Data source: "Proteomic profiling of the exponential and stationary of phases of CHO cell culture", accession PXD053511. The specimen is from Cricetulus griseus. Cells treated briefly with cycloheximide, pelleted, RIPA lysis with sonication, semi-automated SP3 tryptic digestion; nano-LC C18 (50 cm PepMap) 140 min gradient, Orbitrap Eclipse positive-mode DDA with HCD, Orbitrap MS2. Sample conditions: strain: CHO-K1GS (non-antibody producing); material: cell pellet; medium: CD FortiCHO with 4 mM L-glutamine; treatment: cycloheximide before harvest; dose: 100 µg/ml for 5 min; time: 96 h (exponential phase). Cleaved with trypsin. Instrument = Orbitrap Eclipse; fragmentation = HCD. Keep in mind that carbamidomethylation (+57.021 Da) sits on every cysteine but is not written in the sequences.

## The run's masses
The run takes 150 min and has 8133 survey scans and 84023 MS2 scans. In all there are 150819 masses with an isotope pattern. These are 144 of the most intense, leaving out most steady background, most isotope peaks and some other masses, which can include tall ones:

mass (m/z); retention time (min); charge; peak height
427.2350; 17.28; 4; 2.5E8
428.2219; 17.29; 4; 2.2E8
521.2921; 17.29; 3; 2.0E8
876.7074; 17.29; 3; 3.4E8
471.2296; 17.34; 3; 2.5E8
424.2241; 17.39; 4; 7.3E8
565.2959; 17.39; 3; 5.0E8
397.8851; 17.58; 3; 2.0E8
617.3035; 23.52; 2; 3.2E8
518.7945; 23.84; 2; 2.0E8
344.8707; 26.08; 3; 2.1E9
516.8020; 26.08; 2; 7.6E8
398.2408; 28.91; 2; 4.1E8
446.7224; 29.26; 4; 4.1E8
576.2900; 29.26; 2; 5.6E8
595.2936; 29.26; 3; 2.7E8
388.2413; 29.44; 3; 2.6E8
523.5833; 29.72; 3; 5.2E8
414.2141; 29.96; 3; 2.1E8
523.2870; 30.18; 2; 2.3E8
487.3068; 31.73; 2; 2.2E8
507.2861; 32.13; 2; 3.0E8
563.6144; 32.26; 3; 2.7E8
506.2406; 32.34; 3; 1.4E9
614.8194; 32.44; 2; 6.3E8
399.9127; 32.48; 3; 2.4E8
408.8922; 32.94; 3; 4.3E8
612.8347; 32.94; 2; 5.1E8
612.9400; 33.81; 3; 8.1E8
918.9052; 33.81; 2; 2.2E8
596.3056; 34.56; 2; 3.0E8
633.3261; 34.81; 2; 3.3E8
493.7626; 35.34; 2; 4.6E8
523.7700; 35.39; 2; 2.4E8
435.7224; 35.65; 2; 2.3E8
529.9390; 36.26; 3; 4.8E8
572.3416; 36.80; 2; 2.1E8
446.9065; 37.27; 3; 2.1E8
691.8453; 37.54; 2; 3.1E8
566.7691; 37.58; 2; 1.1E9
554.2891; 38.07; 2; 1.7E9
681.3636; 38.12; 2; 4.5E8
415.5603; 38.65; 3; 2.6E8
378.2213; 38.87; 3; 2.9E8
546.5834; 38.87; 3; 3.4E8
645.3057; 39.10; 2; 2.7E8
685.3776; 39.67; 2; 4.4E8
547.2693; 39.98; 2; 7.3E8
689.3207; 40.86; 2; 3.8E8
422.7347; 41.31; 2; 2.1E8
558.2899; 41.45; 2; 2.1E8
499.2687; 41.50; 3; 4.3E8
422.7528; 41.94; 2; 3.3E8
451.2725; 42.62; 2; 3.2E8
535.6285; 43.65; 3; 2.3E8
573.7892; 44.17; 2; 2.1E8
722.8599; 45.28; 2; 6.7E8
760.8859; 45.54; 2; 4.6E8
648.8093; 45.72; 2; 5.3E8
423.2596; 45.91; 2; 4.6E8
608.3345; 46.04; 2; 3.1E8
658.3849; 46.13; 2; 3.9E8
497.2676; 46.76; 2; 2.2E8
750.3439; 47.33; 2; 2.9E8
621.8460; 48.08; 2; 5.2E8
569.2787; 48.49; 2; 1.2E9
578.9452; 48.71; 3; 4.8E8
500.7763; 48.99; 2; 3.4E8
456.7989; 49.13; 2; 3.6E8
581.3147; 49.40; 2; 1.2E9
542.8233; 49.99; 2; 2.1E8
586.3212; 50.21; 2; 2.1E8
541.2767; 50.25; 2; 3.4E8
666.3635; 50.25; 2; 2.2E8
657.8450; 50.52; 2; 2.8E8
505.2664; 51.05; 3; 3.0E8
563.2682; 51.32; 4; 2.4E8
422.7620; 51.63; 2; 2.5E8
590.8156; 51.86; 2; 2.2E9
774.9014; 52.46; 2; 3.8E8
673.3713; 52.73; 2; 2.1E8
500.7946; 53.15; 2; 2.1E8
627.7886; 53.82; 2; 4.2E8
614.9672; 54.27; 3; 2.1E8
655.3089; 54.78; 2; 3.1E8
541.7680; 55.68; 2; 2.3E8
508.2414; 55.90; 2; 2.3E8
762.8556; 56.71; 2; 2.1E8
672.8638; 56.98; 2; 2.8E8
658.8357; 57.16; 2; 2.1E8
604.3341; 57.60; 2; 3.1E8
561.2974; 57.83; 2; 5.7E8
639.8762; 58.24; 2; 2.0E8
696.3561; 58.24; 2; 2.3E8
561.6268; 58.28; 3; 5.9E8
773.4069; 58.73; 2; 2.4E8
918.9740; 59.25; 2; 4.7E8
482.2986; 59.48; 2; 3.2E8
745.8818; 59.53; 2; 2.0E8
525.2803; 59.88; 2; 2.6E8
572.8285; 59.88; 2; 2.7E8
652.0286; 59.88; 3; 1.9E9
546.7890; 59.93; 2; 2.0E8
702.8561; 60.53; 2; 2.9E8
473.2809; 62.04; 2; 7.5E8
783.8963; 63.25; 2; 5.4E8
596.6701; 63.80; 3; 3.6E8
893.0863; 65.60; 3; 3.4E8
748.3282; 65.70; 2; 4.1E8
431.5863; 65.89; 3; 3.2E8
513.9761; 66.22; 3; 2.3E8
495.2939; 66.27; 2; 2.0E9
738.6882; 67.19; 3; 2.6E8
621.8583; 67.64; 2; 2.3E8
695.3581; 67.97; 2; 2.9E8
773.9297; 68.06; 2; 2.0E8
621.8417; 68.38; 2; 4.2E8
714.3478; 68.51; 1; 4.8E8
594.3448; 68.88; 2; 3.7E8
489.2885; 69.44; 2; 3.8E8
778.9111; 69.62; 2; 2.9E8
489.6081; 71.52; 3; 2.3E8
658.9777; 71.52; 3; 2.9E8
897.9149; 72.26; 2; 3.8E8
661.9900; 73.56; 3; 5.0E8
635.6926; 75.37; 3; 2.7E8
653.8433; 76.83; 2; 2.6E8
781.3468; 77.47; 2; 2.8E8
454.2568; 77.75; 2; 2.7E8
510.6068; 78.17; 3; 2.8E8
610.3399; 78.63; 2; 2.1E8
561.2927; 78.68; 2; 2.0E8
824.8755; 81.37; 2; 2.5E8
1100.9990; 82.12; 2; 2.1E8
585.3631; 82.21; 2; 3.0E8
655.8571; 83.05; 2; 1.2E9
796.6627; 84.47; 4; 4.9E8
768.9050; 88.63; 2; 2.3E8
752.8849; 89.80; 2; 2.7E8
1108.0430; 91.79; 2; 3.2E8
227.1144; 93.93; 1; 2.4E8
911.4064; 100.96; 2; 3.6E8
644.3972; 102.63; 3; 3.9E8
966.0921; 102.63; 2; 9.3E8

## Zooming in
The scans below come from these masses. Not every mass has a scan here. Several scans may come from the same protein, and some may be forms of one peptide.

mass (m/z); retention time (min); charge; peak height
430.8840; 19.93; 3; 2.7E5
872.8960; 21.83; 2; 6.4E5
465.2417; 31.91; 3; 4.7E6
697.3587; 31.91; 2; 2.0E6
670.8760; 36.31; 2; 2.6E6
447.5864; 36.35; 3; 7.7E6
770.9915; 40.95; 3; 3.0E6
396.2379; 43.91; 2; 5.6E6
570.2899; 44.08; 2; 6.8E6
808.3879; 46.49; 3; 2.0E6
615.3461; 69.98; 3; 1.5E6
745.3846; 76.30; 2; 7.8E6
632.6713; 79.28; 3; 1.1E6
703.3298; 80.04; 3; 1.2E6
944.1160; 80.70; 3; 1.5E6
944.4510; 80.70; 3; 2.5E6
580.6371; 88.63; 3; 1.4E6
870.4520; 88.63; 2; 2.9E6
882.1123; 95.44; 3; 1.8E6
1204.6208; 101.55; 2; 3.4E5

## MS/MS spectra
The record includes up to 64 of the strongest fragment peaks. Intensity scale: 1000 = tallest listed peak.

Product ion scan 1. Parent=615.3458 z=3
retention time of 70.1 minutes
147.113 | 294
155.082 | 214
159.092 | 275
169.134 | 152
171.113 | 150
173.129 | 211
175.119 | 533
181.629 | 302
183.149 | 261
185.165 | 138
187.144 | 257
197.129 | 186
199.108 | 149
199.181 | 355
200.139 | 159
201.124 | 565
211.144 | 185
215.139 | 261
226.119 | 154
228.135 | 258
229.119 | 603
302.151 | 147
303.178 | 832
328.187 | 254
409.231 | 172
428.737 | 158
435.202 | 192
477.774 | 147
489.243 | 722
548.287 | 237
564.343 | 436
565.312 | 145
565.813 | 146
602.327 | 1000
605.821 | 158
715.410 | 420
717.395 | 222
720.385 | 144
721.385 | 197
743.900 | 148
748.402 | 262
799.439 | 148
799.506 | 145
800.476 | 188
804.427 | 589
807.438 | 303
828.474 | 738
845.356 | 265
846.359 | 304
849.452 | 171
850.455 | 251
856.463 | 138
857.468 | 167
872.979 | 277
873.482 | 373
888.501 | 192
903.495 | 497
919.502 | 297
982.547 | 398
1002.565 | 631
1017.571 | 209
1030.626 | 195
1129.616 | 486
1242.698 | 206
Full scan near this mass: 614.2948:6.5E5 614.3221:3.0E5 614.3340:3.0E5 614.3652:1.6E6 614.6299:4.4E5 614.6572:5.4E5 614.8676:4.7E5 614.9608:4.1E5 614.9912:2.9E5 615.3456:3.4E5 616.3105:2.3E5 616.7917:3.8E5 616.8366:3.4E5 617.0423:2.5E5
Plausible peptides: {"VGLYRPAAPGFLIADQR": "almost certain, 99%"}
Identified fragments: y1 = 175.119, y2 = 303.178, y4 = 489.243, y5 = 602.327, y6 = 715.410, y8 = 919.502, y16(2+) = 872.979, b8 = 828.474, b10 = 982.547, b11 = 1129.616, b11(2+) = 565.312, b12 = 1242.698, a8 = 800.476, internal-APG = 226.119, internal-PGF = 302.151, b11(2+) isotope = 565.813, y16(2+) isotope = 873.482

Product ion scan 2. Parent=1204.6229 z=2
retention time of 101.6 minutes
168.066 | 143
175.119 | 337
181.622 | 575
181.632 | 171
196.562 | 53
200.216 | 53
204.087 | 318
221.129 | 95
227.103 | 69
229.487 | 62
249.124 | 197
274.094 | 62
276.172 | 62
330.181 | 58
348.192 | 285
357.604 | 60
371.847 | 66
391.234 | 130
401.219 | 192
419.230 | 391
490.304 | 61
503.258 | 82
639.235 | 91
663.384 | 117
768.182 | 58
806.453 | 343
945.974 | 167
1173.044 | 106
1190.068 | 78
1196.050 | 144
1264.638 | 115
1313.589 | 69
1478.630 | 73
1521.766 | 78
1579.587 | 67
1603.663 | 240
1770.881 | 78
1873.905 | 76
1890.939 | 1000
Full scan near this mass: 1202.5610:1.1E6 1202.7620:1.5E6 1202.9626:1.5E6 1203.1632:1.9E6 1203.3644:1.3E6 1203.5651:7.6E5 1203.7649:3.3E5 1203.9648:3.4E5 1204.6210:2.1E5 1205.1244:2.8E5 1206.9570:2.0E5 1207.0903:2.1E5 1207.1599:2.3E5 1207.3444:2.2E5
Plausible peptides: {"TFVAVPASNSGLCIVNDELFVR": "highly likely, 90%"}
Identified fragments: y1 = 175.119, y5 = 663.384, y10 = 1264.638, y13 = 1521.766, y17 = 1890.939, y17(2+) = 945.974, b2 = 249.124, b3 = 348.192, b4 = 419.230, y17-NH3 = 1873.905, b3-H2O = 330.181, b4-H2O = 401.219, a2 = 221.129, a4 = 391.234

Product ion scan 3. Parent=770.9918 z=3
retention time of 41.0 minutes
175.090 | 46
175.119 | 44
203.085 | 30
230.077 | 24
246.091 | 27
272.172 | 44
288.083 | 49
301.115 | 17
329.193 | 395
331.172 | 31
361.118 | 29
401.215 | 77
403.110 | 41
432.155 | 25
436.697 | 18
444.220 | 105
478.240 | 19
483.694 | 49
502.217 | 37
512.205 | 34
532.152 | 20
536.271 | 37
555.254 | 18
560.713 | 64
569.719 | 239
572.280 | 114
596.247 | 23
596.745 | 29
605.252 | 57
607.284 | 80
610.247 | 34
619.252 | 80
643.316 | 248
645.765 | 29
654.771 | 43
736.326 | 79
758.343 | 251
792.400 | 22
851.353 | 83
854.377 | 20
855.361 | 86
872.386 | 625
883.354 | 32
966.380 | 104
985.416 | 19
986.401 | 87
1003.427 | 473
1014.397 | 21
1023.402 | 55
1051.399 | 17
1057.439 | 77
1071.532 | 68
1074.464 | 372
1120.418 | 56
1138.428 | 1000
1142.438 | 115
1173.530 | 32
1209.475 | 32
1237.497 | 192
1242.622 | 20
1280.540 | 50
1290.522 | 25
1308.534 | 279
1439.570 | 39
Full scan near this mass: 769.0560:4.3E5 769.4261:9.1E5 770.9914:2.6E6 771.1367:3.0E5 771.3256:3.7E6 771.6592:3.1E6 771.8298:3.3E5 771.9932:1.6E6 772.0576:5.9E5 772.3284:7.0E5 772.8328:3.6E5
Plausible peptides: {"SSRFEEDDGDVAMNDAQDGPR": "almost certain, 99%"}
Identified fragments: y1 = 175.119, y2 = 272.172, y3 = 329.193, y4 = 444.220, y5 = 572.280, y6 = 643.316, y7 = 758.343, y8 = 872.386, y8(2+) = 436.697, y9 = 1003.427, y9(2+) = 502.217, y10 = 1074.464, y11 = 1173.530, b3 = 331.172, b4 = 478.240, b5 = 607.284, b6 = 736.326, b7 = 851.353, b8 = 966.380, b8(2+) = 483.694, b9 = 1023.402, b9(2+) = 512.205, b10 = 1138.428, b10(2+) = 569.719, b11 = 1237.497, b11(2+) = 619.252, b12 = 1308.534, b12(2+) = 654.771, b13 = 1439.570, y5-NH3 = 555.254, y8-H2O = 854.377, y8-NH3 = 855.361, y9-H2O = 985.416, y9-NH3 = 986.401, y10-NH3 = 1057.439, b10-H2O = 1120.418, b10-H2O(2+) = 560.713, b11-H2O(2+) = 610.247, b12-H2O = 1290.522, b12-H2O(2+) = 645.765, a12 = 1280.540, internal-AM-CO = 175.090, internal-AM = 203.085, internal-ND = 230.077, internal-MN = 246.091, internal-DDG = 288.083, internal-NDA = 301.115, internal-MND = 361.118, internal-DDGD = 403.110, internal-AMND = 432.155

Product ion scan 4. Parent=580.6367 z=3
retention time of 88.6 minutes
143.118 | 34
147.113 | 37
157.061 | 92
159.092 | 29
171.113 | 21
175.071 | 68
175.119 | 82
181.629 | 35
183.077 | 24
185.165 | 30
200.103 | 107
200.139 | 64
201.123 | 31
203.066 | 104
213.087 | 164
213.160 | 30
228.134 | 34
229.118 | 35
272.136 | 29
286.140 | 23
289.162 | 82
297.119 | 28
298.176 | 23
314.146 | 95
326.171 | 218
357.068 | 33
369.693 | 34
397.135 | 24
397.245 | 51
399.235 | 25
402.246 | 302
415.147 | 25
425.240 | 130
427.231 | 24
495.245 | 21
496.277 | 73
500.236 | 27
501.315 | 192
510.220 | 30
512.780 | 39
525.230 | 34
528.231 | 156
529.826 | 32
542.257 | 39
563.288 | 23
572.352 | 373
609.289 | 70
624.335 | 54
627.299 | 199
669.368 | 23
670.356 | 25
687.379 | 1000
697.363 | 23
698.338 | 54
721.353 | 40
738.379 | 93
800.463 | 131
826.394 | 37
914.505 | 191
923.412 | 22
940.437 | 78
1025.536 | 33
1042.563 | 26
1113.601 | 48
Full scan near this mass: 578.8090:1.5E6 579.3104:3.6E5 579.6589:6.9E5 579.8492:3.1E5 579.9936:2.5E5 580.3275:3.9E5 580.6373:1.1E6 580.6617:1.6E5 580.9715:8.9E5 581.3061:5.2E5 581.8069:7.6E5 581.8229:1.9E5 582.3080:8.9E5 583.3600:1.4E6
Plausible peptides: {"SDPDLVAQNIDAVLNR": "almost certain, 99%"}
Identified fragments: y1 = 175.119, y2 = 289.162, y3 = 402.246, y4 = 501.315, y5 = 572.352, y6 = 687.379, y7 = 800.463, y8 = 914.505, y9 = 1042.563, y10 = 1113.601, b2 = 203.066, b4 = 415.147, b5 = 528.231, b6 = 627.299, b7 = 698.338, b8 = 826.394, b9 = 940.437, y2-NH3 = 272.136, y6-H2O = 669.368, y6-NH3 = 670.356, y9-NH3 = 1025.536, y9-H2O(2+) = 512.780, b4-H2O = 397.135, b5-H2O = 510.220, b6-H2O = 609.289, b9-NH3 = 923.412, a2 = 175.071, a5 = 500.236, internal-VA-CO = 143.118, internal-VA = 171.113, internal-LV-CO = 185.165, internal-AQ = 200.103, internal-NI-CO = 200.139, internal-DL-CO = 201.123, internal-DP = 213.087, internal-LV = 213.160, internal-NI = 228.134, internal-DL = 229.118, internal-DAV = 286.140, internal-AQN = 314.146, internal-PDL = 326.171, internal-PDLV = 425.240, internal-AQNI = 427.231, internal-PDLVA = 496.277, internal-PDLVAQ = 624.335

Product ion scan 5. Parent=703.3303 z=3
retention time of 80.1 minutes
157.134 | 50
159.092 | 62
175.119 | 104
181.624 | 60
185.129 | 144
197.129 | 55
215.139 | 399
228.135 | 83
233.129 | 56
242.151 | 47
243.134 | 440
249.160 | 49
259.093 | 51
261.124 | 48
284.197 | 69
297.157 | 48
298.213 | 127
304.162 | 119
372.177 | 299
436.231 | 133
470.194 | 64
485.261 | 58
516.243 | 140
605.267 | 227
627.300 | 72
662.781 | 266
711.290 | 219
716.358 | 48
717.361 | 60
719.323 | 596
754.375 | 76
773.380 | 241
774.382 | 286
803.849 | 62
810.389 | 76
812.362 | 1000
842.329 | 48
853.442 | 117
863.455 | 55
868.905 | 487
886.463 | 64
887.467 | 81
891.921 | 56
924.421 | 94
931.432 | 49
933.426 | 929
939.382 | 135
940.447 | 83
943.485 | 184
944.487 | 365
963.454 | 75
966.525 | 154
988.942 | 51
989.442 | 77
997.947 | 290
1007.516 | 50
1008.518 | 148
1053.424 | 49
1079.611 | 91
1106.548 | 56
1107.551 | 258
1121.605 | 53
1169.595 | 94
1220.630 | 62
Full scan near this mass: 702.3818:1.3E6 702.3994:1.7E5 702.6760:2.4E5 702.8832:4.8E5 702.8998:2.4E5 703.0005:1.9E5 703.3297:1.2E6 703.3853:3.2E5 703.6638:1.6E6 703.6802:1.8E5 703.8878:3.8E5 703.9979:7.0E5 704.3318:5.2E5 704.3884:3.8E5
Plausible peptides: {"LEELWLDRNPMCDNFR": "almost certain, 99%"}
Identified fragments: y1 = 175.119, y3 = 436.231, y5 = 711.290, y6 = 842.329, y7 = 939.382, y7(2+) = 470.194, y8 = 1053.424, y9(2+) = 605.267, y10(2+) = 662.781, y11(2+) = 719.323, y12(2+) = 812.362, y13(2+) = 868.905, y14(2+) = 933.426, y15(2+) = 997.947, b2 = 243.134, b3 = 372.177, b4 = 485.261, b9 = 1169.595, y12-NH3(2+) = 803.849, y14-H2O(2+) = 924.421, y15-H2O(2+) = 988.942, y15-NH3(2+) = 989.442, a2 = 215.139, internal-EE = 259.093, Imm-W = 159.092
Likely interfering peptide: GAAGALLVYDITSR (2+, m/z 703.89): y6 = 754.375, y7 = 853.442, y8 = 966.525, y9 = 1079.611

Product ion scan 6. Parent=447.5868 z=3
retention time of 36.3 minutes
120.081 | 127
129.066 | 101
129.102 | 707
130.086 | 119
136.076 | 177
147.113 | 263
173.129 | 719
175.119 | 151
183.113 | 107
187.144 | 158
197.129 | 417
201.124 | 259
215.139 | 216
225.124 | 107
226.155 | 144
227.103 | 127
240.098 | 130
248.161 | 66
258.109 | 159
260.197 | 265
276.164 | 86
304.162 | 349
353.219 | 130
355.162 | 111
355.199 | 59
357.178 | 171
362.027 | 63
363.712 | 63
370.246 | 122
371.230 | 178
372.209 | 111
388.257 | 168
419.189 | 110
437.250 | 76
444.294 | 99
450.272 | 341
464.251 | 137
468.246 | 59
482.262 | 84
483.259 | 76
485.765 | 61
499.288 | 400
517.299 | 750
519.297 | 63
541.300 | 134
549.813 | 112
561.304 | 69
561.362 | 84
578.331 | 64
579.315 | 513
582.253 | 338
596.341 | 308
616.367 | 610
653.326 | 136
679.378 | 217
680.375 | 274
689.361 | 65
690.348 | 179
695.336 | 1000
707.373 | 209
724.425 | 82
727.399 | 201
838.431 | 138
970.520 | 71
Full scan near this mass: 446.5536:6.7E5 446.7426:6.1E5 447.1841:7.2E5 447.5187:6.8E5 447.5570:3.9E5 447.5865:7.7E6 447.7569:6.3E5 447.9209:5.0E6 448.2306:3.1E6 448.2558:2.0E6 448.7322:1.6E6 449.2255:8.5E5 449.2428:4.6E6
Plausible peptides: {"ELKPEQVEQLK": "almost certain, 99%"}
Identified fragments: y1 = 147.113, y2 = 260.197, y3 = 388.257, y4 = 517.299, y5 = 616.367, y8 = 970.520, y8(2+) = 485.765, y9(2+) = 549.813, b3 = 371.230, y1-H2O = 129.102, y1-NH3 = 130.086, y3-H2O = 370.246, y4-H2O = 499.288, y6-NH3 = 727.399, y6-H2O(2+) = 363.712, y9-NH3(2+) = 541.300, b2-H2O = 225.124, b3-H2O = 353.219, b4-H2O = 450.272, b5-H2O = 579.315, b6-H2O = 707.373, b8-H2O(2+) = 468.246, a2 = 215.139, internal-PEQ = 355.162, internal-KPE = 355.199, internal-EQV = 357.178, internal-KPEQ = 483.259

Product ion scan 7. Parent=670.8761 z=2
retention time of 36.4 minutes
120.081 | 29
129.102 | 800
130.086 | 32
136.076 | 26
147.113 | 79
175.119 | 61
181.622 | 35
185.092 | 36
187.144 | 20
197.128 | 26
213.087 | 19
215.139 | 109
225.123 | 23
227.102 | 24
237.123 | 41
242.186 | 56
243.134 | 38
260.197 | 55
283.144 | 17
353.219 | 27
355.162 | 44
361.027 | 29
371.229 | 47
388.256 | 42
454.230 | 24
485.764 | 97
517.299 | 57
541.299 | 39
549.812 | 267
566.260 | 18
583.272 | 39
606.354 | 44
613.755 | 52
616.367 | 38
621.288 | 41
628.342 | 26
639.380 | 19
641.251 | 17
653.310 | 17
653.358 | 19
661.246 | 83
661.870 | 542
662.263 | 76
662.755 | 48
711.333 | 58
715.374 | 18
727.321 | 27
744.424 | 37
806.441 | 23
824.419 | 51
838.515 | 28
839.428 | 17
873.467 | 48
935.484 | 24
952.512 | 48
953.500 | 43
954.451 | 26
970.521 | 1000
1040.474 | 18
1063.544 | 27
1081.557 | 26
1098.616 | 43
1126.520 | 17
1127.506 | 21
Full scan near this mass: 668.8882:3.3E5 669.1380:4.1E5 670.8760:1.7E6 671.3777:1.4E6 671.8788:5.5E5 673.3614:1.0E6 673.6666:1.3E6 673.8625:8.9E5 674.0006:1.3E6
The same neutral mass as scan 6, in a different charge state and at about the same time. Shared peaks include scan 6's y1, y2, y3, y4, y5, y8, y8(2+) and y9(2+).
Plausible peptides: {"ELKPEQVEQLK": "almost certain, 99%"}
Identified fragments: y1 = 147.113, y2 = 260.197, y3 = 388.256, y4 = 517.299, y5 = 616.367, y6 = 744.424, y7 = 873.467, y8 = 970.521, y8(2+) = 485.764, y9 = 1098.616, y9(2+) = 549.812, y10(2+) = 606.354, b2 = 243.134, b3 = 371.229, b8 = 953.500, b9 = 1081.557, y1-H2O = 129.102, y1-NH3 = 130.086, y2-H2O = 242.186, y8-H2O = 952.512, y9-NH3(2+) = 541.299, b2-H2O = 225.123, b3-H2O = 353.219, b7-H2O = 806.441, b8-H2O = 935.484, b9-H2O = 1063.544, a2 = 215.139, p-H2O(2+) = 661.870, internal-PE = 227.102, internal-PEQ = 355.162, internal-PEQV = 454.230, internal-PEQVE = 583.272, internal-PEQVEQ = 711.333

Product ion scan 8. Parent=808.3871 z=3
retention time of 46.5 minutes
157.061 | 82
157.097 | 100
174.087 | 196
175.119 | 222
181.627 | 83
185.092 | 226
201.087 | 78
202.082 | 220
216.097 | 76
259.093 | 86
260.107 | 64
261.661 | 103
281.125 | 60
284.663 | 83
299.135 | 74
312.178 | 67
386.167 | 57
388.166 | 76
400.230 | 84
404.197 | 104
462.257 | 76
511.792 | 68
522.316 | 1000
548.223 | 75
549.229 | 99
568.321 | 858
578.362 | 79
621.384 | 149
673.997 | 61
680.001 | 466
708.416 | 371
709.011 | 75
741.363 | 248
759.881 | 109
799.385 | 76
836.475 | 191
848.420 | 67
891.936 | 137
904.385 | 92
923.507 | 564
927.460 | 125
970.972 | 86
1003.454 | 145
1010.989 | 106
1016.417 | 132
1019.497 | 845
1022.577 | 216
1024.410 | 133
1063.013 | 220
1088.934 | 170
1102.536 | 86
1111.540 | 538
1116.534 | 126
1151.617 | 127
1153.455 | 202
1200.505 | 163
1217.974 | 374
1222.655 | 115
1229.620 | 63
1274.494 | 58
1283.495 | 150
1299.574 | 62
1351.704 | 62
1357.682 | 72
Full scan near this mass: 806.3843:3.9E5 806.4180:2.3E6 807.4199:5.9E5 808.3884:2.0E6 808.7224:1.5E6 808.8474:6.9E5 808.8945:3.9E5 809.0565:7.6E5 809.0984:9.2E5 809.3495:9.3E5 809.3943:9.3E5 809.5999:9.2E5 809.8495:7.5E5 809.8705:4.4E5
Plausible peptides: {"NSPSPSASSQEEAEVSQSVPLHR": "almost certain, 99%"}
Identified fragments: y1 = 175.119, y2 = 312.178, y4 = 522.316, y4(2+) = 261.661, y5 = 621.384, y6 = 708.416, y7 = 836.475, y8 = 923.507, y8(2+) = 462.257, y9 = 1022.577, y9(2+) = 511.792, y10 = 1151.617, y11 = 1222.655, y12 = 1351.704, y15(2+) = 848.420, y16(2+) = 891.936, y17(2+) = 927.460, y18(2+) = 970.972, y19(2+) = 1019.497, y20(2+) = 1063.013, y20(3+) = 709.011, y21(2+) = 1111.540, y21(3+) = 741.363, b2 = 202.082, b3 = 299.135, b4 = 386.167, y19-NH3(2+) = 1010.989, y21-H2O(2+) = 1102.536, b3-H2O = 281.125, a2 = 174.087, internal-SP-CO = 157.097, internal-SP = 185.092, internal-EA = 201.087, internal-SQ = 216.097, internal-EE = 259.093

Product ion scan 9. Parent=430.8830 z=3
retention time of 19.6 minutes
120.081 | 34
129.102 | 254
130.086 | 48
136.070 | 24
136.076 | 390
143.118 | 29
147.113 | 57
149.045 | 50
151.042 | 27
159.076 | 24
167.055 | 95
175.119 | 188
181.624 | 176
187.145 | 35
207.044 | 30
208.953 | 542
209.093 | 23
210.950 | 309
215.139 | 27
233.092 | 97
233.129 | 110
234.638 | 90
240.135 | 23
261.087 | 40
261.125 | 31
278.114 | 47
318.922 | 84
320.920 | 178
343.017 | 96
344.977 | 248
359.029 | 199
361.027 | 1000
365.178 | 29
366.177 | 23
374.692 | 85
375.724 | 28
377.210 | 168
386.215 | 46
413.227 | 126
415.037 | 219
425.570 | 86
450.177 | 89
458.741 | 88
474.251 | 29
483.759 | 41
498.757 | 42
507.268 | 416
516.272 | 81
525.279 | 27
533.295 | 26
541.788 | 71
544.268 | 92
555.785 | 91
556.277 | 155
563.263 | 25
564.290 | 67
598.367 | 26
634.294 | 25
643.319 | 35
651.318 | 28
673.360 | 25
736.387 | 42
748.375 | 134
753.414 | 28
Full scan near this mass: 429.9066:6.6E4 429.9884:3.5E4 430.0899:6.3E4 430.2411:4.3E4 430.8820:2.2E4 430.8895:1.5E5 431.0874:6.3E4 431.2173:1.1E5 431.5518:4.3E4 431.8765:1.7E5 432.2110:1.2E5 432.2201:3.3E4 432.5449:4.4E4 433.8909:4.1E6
Plausible peptides: {"YNPYPNRPNR": "almost certain, 99%"}
Identified fragments: y1 = 175.119, y3 = 386.215, y6 = 753.414, y6(2+) = 377.210, y7(2+) = 458.741, y8(2+) = 507.268, y9(2+) = 564.290, b2 = 278.114, y6-NH3 = 736.387, y8-NH3(2+) = 498.757, b2-NH3 = 261.087, Imm-Y = 136.076

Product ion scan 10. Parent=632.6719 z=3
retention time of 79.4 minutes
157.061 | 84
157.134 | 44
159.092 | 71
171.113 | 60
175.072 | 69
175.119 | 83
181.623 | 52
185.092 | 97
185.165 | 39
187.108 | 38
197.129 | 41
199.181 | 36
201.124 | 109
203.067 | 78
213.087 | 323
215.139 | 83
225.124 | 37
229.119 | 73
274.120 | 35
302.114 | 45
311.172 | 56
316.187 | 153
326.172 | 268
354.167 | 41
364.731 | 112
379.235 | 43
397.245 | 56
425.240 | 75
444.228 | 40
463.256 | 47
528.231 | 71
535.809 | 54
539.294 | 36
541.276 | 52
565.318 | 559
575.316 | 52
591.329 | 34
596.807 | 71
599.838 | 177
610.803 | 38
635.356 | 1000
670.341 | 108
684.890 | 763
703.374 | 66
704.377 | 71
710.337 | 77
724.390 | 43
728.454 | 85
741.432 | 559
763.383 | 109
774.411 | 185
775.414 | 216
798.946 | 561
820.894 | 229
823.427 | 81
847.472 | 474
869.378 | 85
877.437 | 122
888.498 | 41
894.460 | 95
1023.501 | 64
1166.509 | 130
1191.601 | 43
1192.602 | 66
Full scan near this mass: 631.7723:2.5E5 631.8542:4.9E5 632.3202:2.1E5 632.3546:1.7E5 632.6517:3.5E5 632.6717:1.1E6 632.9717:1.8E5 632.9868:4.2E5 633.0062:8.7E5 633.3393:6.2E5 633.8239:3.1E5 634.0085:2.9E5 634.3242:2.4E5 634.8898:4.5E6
Relative to scan 4, the neutral mass is about 156.11 Da heavier. Recurring here: that scan's b2, b5 and y1. Shifted by that mass: that scan's y5 to 728.454 (y6 here).
Plausible peptides: {"SDPDLVAQNIDAVLNRR": "almost certain, 99%"}
Identified fragments: y1 = 175.119, y6 = 728.454, y6(2+) = 364.731, y9(2+) = 535.809, y10(2+) = 599.838, y11(2+) = 635.356, y12(2+) = 684.890, y13(2+) = 741.432, y14(2+) = 798.946, y15(2+) = 847.472, y15(3+) = 565.318, b2 = 203.067, b5 = 528.231, y10-NH3(2+) = 591.329, a2 = 175.072, internal-VA = 171.113, internal-DP-CO = 185.092, internal-DL-CO = 201.124, internal-DP = 213.087, internal-DL = 229.119, internal-PDL = 326.172, internal-PDLV = 425.240

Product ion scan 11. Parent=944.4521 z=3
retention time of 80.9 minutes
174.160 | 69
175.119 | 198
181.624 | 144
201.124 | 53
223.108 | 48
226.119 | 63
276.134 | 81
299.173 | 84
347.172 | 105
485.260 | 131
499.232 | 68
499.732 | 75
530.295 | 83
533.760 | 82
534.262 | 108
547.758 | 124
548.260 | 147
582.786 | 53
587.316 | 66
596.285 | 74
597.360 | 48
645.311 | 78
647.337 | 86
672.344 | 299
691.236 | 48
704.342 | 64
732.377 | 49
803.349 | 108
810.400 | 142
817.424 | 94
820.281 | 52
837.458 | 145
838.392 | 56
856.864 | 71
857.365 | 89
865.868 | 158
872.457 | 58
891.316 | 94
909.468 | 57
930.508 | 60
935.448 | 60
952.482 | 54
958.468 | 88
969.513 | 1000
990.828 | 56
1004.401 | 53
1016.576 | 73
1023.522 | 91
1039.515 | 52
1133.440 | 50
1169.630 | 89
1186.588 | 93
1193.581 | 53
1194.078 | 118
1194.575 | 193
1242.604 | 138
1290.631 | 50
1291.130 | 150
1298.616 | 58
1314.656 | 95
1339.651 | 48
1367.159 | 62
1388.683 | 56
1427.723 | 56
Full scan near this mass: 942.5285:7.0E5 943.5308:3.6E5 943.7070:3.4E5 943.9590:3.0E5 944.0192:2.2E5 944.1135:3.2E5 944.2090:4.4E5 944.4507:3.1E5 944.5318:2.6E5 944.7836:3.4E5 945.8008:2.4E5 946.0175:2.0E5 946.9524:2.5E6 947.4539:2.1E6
Plausible peptides: {"QGLLDAYHDGACCSLSIPSIPQNSAR isolated at M+1": "about even, 60%", "anything else": "about even, 40%"}
Identified fragments: y1 = 175.119, y6 = 672.344, y8 = 872.457, y9 = 969.513, y9(2+) = 485.260, y11 = 1169.630, b3 = 299.173, y9-NH3 = 952.482, b16-H2O(2+) = 865.868

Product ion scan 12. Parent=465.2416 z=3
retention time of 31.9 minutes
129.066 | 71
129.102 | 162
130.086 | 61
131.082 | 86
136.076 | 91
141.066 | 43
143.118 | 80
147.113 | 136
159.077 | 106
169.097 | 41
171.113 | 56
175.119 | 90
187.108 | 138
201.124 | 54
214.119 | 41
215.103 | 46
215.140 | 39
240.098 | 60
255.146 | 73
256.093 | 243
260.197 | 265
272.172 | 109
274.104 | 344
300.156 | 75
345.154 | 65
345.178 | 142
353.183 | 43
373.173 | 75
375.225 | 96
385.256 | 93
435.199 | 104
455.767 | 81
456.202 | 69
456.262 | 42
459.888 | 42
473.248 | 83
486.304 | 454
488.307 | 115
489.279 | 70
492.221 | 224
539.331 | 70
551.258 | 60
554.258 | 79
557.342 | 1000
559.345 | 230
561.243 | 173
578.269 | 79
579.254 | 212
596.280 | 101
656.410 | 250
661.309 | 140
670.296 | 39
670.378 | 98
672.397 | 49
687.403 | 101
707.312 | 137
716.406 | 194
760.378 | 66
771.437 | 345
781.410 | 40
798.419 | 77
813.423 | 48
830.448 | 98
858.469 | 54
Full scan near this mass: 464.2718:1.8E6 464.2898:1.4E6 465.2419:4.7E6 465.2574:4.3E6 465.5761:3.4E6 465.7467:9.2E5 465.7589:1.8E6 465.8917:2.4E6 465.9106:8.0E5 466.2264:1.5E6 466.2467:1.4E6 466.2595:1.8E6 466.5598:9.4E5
Plausible peptides: {"RYDGSQQALDLK": "almost certain, 99%"}
Identified fragments: y1 = 147.113, y2 = 260.197, y3 = 375.225, y4 = 488.307, y5 = 559.345, y6 = 687.403, b3 = 435.199, b4 = 492.221, b5 = 579.254, b6 = 707.312, y1-H2O = 129.102, y1-NH3 = 130.086, y6-NH3 = 670.378, b5-H2O = 561.243, b6-H2O(2+) = 345.154, a5 = 551.258, internal-ALD = 300.156, Imm-Y = 136.076
Likely interfering peptide: ASDVATLPR (2+, m/z 465.26): b2 = 159.077, y1 = 175.119, y2 = 272.172, b3 = 274.104, b4 = 373.173, y3 = 385.256, y4 = 486.304, y5 = 557.342, y6 = 656.410, y7 = 771.437, y8 = 858.469

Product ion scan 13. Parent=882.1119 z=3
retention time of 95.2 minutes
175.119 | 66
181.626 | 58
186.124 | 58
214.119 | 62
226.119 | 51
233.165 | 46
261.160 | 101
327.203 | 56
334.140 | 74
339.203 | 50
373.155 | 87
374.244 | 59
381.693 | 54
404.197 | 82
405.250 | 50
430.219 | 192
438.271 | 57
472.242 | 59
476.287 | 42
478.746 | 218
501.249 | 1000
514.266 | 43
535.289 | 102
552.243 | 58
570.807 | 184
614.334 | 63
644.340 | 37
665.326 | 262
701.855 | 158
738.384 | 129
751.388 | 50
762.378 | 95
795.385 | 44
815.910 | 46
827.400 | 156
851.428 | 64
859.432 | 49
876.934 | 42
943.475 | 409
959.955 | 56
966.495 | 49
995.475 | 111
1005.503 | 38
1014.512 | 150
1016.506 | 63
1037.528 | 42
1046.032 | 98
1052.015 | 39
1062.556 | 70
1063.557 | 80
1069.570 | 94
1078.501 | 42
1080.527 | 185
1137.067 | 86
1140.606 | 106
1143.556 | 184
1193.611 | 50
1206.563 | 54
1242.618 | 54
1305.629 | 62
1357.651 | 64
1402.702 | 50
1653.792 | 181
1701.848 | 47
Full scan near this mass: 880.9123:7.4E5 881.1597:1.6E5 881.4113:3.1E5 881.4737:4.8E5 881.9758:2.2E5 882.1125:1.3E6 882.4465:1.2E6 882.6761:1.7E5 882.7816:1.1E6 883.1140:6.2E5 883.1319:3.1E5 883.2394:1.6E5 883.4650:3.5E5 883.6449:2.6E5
Plausible peptides: {"LDGHELPPPIAFDVEAPTMLPPCK": "almost certain, 99%"}
Identified fragments: y3 = 404.197, y4 = 501.249, y5 = 614.334, y8 = 943.475, y8(2+) = 472.242, y9 = 1014.512, y10 = 1143.556, y11 = 1242.618, y12 = 1357.651, b5 = 552.243, b6 = 665.326, b7 = 762.378, b7(2+) = 381.693, b8 = 859.432, b8(2+) = 430.219, b9(2+) = 478.746, b10 = 1069.570, b10(2+) = 535.289, b11 = 1140.606, b11(2+) = 570.807, b12(2+) = 644.340, b13 = 1402.702, b13(2+) = 701.855, b14(2+) = 751.388, b15(2+) = 815.910, b16 = 1701.848, b16(2+) = 851.428, internal-AFD = 334.140, internal-LPPP = 405.250, internal-PPPIA = 476.287

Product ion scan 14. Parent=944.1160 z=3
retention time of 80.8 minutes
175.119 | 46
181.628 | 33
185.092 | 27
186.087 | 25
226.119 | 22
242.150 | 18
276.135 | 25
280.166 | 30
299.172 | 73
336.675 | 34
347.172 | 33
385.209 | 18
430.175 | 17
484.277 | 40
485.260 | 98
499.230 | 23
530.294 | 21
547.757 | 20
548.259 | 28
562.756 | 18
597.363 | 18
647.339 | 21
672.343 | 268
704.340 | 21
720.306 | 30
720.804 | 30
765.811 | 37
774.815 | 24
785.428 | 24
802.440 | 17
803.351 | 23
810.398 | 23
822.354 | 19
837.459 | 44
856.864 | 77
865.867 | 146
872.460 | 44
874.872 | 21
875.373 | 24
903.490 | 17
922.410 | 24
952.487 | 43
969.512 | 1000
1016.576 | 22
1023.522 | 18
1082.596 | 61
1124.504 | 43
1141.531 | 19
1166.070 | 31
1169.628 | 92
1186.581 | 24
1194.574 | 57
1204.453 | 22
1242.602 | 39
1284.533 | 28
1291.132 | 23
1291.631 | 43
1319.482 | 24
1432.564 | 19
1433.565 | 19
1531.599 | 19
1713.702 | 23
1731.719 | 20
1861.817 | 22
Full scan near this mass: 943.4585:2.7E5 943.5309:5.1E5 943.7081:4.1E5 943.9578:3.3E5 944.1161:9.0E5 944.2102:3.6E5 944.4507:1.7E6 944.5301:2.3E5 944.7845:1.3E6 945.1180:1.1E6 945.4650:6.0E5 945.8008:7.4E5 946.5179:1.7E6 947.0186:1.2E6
Plausible peptides: {"QGLLDAYHDGACCSLSIPSIPQNSAR": "highly likely, 90%"}
Identified fragments: y1 = 175.119, y6 = 672.343, y6(2+) = 336.675, y7 = 785.428, y8 = 872.460, y9 = 969.512, y9(2+) = 485.260, y10 = 1082.596, y11 = 1169.628, b2 = 186.087, b3 = 299.172, b11 = 1141.531, b14(2+) = 774.815, b16(2+) = 874.872, b17 = 1861.817, y9-NH3 = 952.487, b11-NH3 = 1124.504, b11-NH3(2+) = 562.756, b12-NH3 = 1284.533, b14-NH3 = 1531.599, b14-H2O(2+) = 765.811, b15-H2O(2+) = 822.354, b16-NH3 = 1731.719, b16-H2O(2+) = 865.867, b17-H2O(2+) = 922.410, internal-PS = 185.092, internal-PQ = 226.119, internal-SIPS = 385.209, b16(2+) isotope = 875.373

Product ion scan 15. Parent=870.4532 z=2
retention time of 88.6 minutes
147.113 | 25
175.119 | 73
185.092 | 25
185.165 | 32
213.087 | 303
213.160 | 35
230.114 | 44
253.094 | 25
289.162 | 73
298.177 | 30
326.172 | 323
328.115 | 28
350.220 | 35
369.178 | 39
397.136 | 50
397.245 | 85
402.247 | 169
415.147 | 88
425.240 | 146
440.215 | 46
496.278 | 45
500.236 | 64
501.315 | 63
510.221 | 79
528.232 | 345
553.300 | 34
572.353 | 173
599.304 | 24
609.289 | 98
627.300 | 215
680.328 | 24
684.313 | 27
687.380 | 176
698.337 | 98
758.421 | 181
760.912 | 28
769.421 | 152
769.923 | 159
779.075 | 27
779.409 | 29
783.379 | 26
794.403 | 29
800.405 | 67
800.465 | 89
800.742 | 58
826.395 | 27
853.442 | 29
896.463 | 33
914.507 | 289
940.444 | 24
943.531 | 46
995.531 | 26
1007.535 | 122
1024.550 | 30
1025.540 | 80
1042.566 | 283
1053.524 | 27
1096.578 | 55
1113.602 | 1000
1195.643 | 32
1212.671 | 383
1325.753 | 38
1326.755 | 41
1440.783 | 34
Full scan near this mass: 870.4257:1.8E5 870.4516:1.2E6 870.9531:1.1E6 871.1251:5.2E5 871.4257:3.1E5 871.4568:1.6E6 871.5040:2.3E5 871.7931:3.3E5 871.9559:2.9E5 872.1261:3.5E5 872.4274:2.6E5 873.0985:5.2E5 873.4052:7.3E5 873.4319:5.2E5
Same neutral mass as scan 4, at another charge and at about the same time. The peaks in common include that scan's y3, y4, y5, y6, y7, y8, y9 and y10.
Plausible peptides: {"SDPDLVAQNIDAVLNR": "almost certain, 99%"}
Identified fragments: y1 = 175.119, y2 = 289.162, y3 = 402.247, y4 = 501.315, y5 = 572.353, y6 = 687.380, y7 = 800.465, y8 = 914.507, y9 = 1042.566, y10 = 1113.602, y11 = 1212.671, y12 = 1325.753, y13 = 1440.783, y14(2+) = 769.421, b4 = 415.147, b5 = 528.232, b6 = 627.300, b7 = 698.337, b8 = 826.395, b9 = 940.444, b10 = 1053.524, y9-H2O = 1024.550, y9-NH3 = 1025.540, y10-NH3 = 1096.578, y11-NH3 = 1195.643, y14-NH3(2+) = 760.912, b4-H2O = 397.136, b5-H2O = 510.221, b6-H2O = 609.289, b7-H2O = 680.328, a5 = 500.236, a6 = 599.304, internal-DP-CO = 185.092, internal-DP = 213.087, internal-PDL = 326.172, internal-DPD = 328.115, internal-PDLV = 425.240, internal-PDLVA = 496.278, y14(2+) isotope = 769.923, y12 isotope = 1326.755
Likely interfering peptide: VIHDNFGIVEGLM(ox)TTVHAITATQK (3+, m/z 871.13): y1 = 147.113, b2 = 213.160, b3 = 350.220, b7 = 783.379, b8 = 896.463, b9 = 995.531

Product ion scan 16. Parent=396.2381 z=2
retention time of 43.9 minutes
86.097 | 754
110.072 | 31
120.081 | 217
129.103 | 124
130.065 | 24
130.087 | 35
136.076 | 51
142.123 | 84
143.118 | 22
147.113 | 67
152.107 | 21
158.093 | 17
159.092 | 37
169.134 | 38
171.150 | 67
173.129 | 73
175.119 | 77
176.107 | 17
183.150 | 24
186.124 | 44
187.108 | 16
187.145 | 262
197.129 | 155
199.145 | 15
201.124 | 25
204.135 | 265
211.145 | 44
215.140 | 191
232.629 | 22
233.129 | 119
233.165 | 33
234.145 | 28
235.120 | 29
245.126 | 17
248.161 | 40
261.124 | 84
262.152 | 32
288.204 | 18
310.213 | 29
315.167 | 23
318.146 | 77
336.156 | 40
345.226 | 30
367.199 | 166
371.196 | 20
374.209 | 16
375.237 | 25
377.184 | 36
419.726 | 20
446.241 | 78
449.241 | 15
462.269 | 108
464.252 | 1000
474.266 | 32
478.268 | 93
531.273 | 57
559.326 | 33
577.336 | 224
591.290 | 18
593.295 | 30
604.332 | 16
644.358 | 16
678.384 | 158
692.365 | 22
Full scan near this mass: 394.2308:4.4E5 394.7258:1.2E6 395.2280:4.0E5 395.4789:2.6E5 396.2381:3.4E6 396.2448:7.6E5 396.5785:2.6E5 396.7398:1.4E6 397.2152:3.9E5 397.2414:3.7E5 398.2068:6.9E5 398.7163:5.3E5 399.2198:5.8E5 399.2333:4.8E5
Plausible peptides: {"ITIPYGK": "almost certain, 99%"}
Identified fragments: y1 = 147.113, y2 = 204.135, y3 = 367.199, y4 = 464.252, y4(2+) = 232.629, y5 = 577.336, y6 = 678.384, b2 = 215.140, y1-H2O = 129.103, y1-NH3 = 130.087, y2-H2O = 186.124, y2-NH3 = 187.108, y4-H2O = 446.241, b2-H2O = 197.129, b3-H2O = 310.213, a2 = 187.145, internal-IP-CO = 183.150, internal-IP = 211.145, internal-PY-CO = 233.129, internal-PY = 261.124, internal-PYG = 318.146, internal-IPY = 374.209, Imm-L/I = 86.097, Imm-Y = 136.076

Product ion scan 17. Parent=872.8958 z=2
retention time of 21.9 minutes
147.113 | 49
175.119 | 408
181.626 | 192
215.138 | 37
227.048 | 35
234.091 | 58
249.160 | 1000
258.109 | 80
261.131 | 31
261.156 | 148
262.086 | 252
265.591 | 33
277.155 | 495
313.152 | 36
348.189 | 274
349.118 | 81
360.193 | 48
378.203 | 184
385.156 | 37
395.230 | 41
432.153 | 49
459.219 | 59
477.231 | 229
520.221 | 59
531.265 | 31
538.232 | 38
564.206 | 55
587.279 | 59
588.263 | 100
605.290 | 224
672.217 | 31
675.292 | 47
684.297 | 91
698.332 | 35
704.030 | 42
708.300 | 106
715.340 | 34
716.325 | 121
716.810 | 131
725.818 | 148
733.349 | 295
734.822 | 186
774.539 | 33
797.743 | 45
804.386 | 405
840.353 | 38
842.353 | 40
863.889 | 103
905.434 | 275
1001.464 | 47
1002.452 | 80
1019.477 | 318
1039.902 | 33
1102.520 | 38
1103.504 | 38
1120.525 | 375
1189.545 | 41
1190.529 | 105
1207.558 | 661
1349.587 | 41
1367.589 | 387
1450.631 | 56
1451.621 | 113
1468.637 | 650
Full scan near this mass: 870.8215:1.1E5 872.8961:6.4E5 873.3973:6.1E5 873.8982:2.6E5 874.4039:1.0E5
Plausible peptides: {"YITCSTNTAQQESNK": "almost certain, 99%"}
Identified fragments: y1 = 147.113, y2 = 261.156, y3 = 348.189, y4 = 477.231, y5 = 605.290, y6 = 733.349, y7 = 804.386, y8 = 905.434, y9 = 1019.477, y10 = 1120.525, y11 = 1207.558, y12 = 1367.589, y12(2+) = 684.297, y13 = 1468.637, y13(2+) = 734.822, b2 = 277.155, b3 = 378.203, b4 = 538.232, b7 = 840.353, y4-H2O = 459.219, y5-H2O = 587.279, y5-NH3 = 588.263, y6-H2O = 715.340, y6-NH3 = 716.325, y9-H2O = 1001.464, y9-NH3 = 1002.452, y10-H2O = 1102.520, y10-NH3 = 1103.504, y11-H2O = 1189.545, y11-NH3 = 1190.529, y12-H2O = 1349.587, y12-H2O(2+) = 675.292, y13-H2O = 1450.631, y13-NH3 = 1451.621, y13-H2O(2+) = 725.818, b3-H2O = 360.193, b4-H2O = 520.221, b6-H2O = 708.300, a2 = 249.160, p-H2O(2+) = 863.889, internal-IT = 215.138, internal-TC-CO = 234.091, internal-QE = 258.109, internal-TC = 262.086, internal-TCS = 349.118

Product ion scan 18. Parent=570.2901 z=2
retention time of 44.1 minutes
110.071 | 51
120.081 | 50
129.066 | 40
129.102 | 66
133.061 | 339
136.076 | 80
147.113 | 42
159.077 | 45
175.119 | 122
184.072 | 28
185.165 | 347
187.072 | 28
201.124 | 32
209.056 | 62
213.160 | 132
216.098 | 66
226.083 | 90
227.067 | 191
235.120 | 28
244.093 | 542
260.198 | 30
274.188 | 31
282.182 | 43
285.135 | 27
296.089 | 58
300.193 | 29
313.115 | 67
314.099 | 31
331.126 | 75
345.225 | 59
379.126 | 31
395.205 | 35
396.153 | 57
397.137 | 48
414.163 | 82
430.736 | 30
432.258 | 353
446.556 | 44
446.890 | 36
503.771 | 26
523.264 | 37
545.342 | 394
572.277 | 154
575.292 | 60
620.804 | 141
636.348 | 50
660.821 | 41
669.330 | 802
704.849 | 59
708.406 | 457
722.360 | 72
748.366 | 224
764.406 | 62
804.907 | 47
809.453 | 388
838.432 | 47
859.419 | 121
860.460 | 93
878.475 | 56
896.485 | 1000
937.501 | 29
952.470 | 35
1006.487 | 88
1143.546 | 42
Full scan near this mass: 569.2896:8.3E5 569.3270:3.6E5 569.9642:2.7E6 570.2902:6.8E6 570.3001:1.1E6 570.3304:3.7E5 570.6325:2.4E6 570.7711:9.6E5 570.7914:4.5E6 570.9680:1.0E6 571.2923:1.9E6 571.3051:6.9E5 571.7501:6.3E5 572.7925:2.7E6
Plausible peptides: {"DQSTYISAVR": "almost certain, 99%"}
Identified fragments: y1 = 175.119, y2 = 274.188, y3 = 345.225, y4 = 432.258, y5 = 545.342, y6 = 708.406, y7 = 809.453, y8 = 896.485, b2 = 244.093, b3 = 331.126, y8-H2O = 878.475, y9-H2O(2+) = 503.771, b2-H2O = 226.083, b2-NH3 = 227.067, b3-H2O = 313.115, b3-NH3 = 314.099, b4-H2O = 414.163, a2 = 216.098, internal-SA = 159.077, internal-IS = 201.124, Imm-Y = 136.076
Likely interfering peptide: VLSAPPHFHFGQTNR (3+, m/z 569.96): b2 = 213.160, b3 = 300.193, y5 = 575.292, y6 = 722.360, y7 = 859.419, y8 = 1006.487, y9 = 1143.546

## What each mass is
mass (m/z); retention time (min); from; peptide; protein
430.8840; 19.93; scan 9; YNPYPNRPNR; Nxf1
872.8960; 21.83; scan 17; YITCSTNTAQQESNK; Dlgap5
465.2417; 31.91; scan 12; RYDGSQQALDLK; Nxf1
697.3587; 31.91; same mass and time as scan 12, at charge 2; RYDGSQQALDLK; Nxf1
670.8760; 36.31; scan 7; ELKPEQVEQLK; Nxf1
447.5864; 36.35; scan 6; ELKPEQVEQLK; Nxf1
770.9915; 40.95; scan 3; SSRFEEDDGDVAMNDAQDGPR; Nxf1
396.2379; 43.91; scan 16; ITIPYGK; Nxf1
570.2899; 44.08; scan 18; DQSTYISAVR; Nxf1
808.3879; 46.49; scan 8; NSPSPSASSQEEAEVSQSVPLHR; Dlgap5
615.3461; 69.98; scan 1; VGLYRPAAPGFLIADQR; Dlgap5
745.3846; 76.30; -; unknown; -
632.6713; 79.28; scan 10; SDPDLVAQNIDAVLNRR; Nxf1
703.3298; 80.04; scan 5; LEELWLDRNPMCDNFR; Nxf1
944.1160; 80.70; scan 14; QGLLDAYHDGACCSLSIPSIPQNSAR; Nxf1
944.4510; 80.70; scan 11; QGLLDAYHDGACCSLSIPSIPQNSAR isolated at M+1 (uncertain); Nxf1, if the peptide is right
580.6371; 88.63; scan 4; SDPDLVAQNIDAVLNR; Nxf1
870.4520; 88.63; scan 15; SDPDLVAQNIDAVLNR; Nxf1
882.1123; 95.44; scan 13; LDGHELPPPIAFDVEAPTMLPPCK; Nxf1
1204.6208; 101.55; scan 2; TFVAVPASNSGLCIVNDELFVR; Nxf1

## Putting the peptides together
- Scans 1, 8 and 17: 3 peptides of Disks large-associated protein 5 (Dlgap5, A0A9J7ET83). These scans cover residues 119-135, 363-377 and 763-785 of its 842 residues.
- Scans 2, 3, 4, 5, 6, 7, 9, 10, 12, 13, 14, 15, 16 and 18: 12 peptides of Nuclear RNA export factor 1 (Nxf1, A0A061IF78). These scans cover residues 48-68, 71-80, 121-127, 202-212, 218-229, 233-249, 316-341, 350-373, 403-428 and 515-536 of its 618 residues. Scan 11 may belong here too.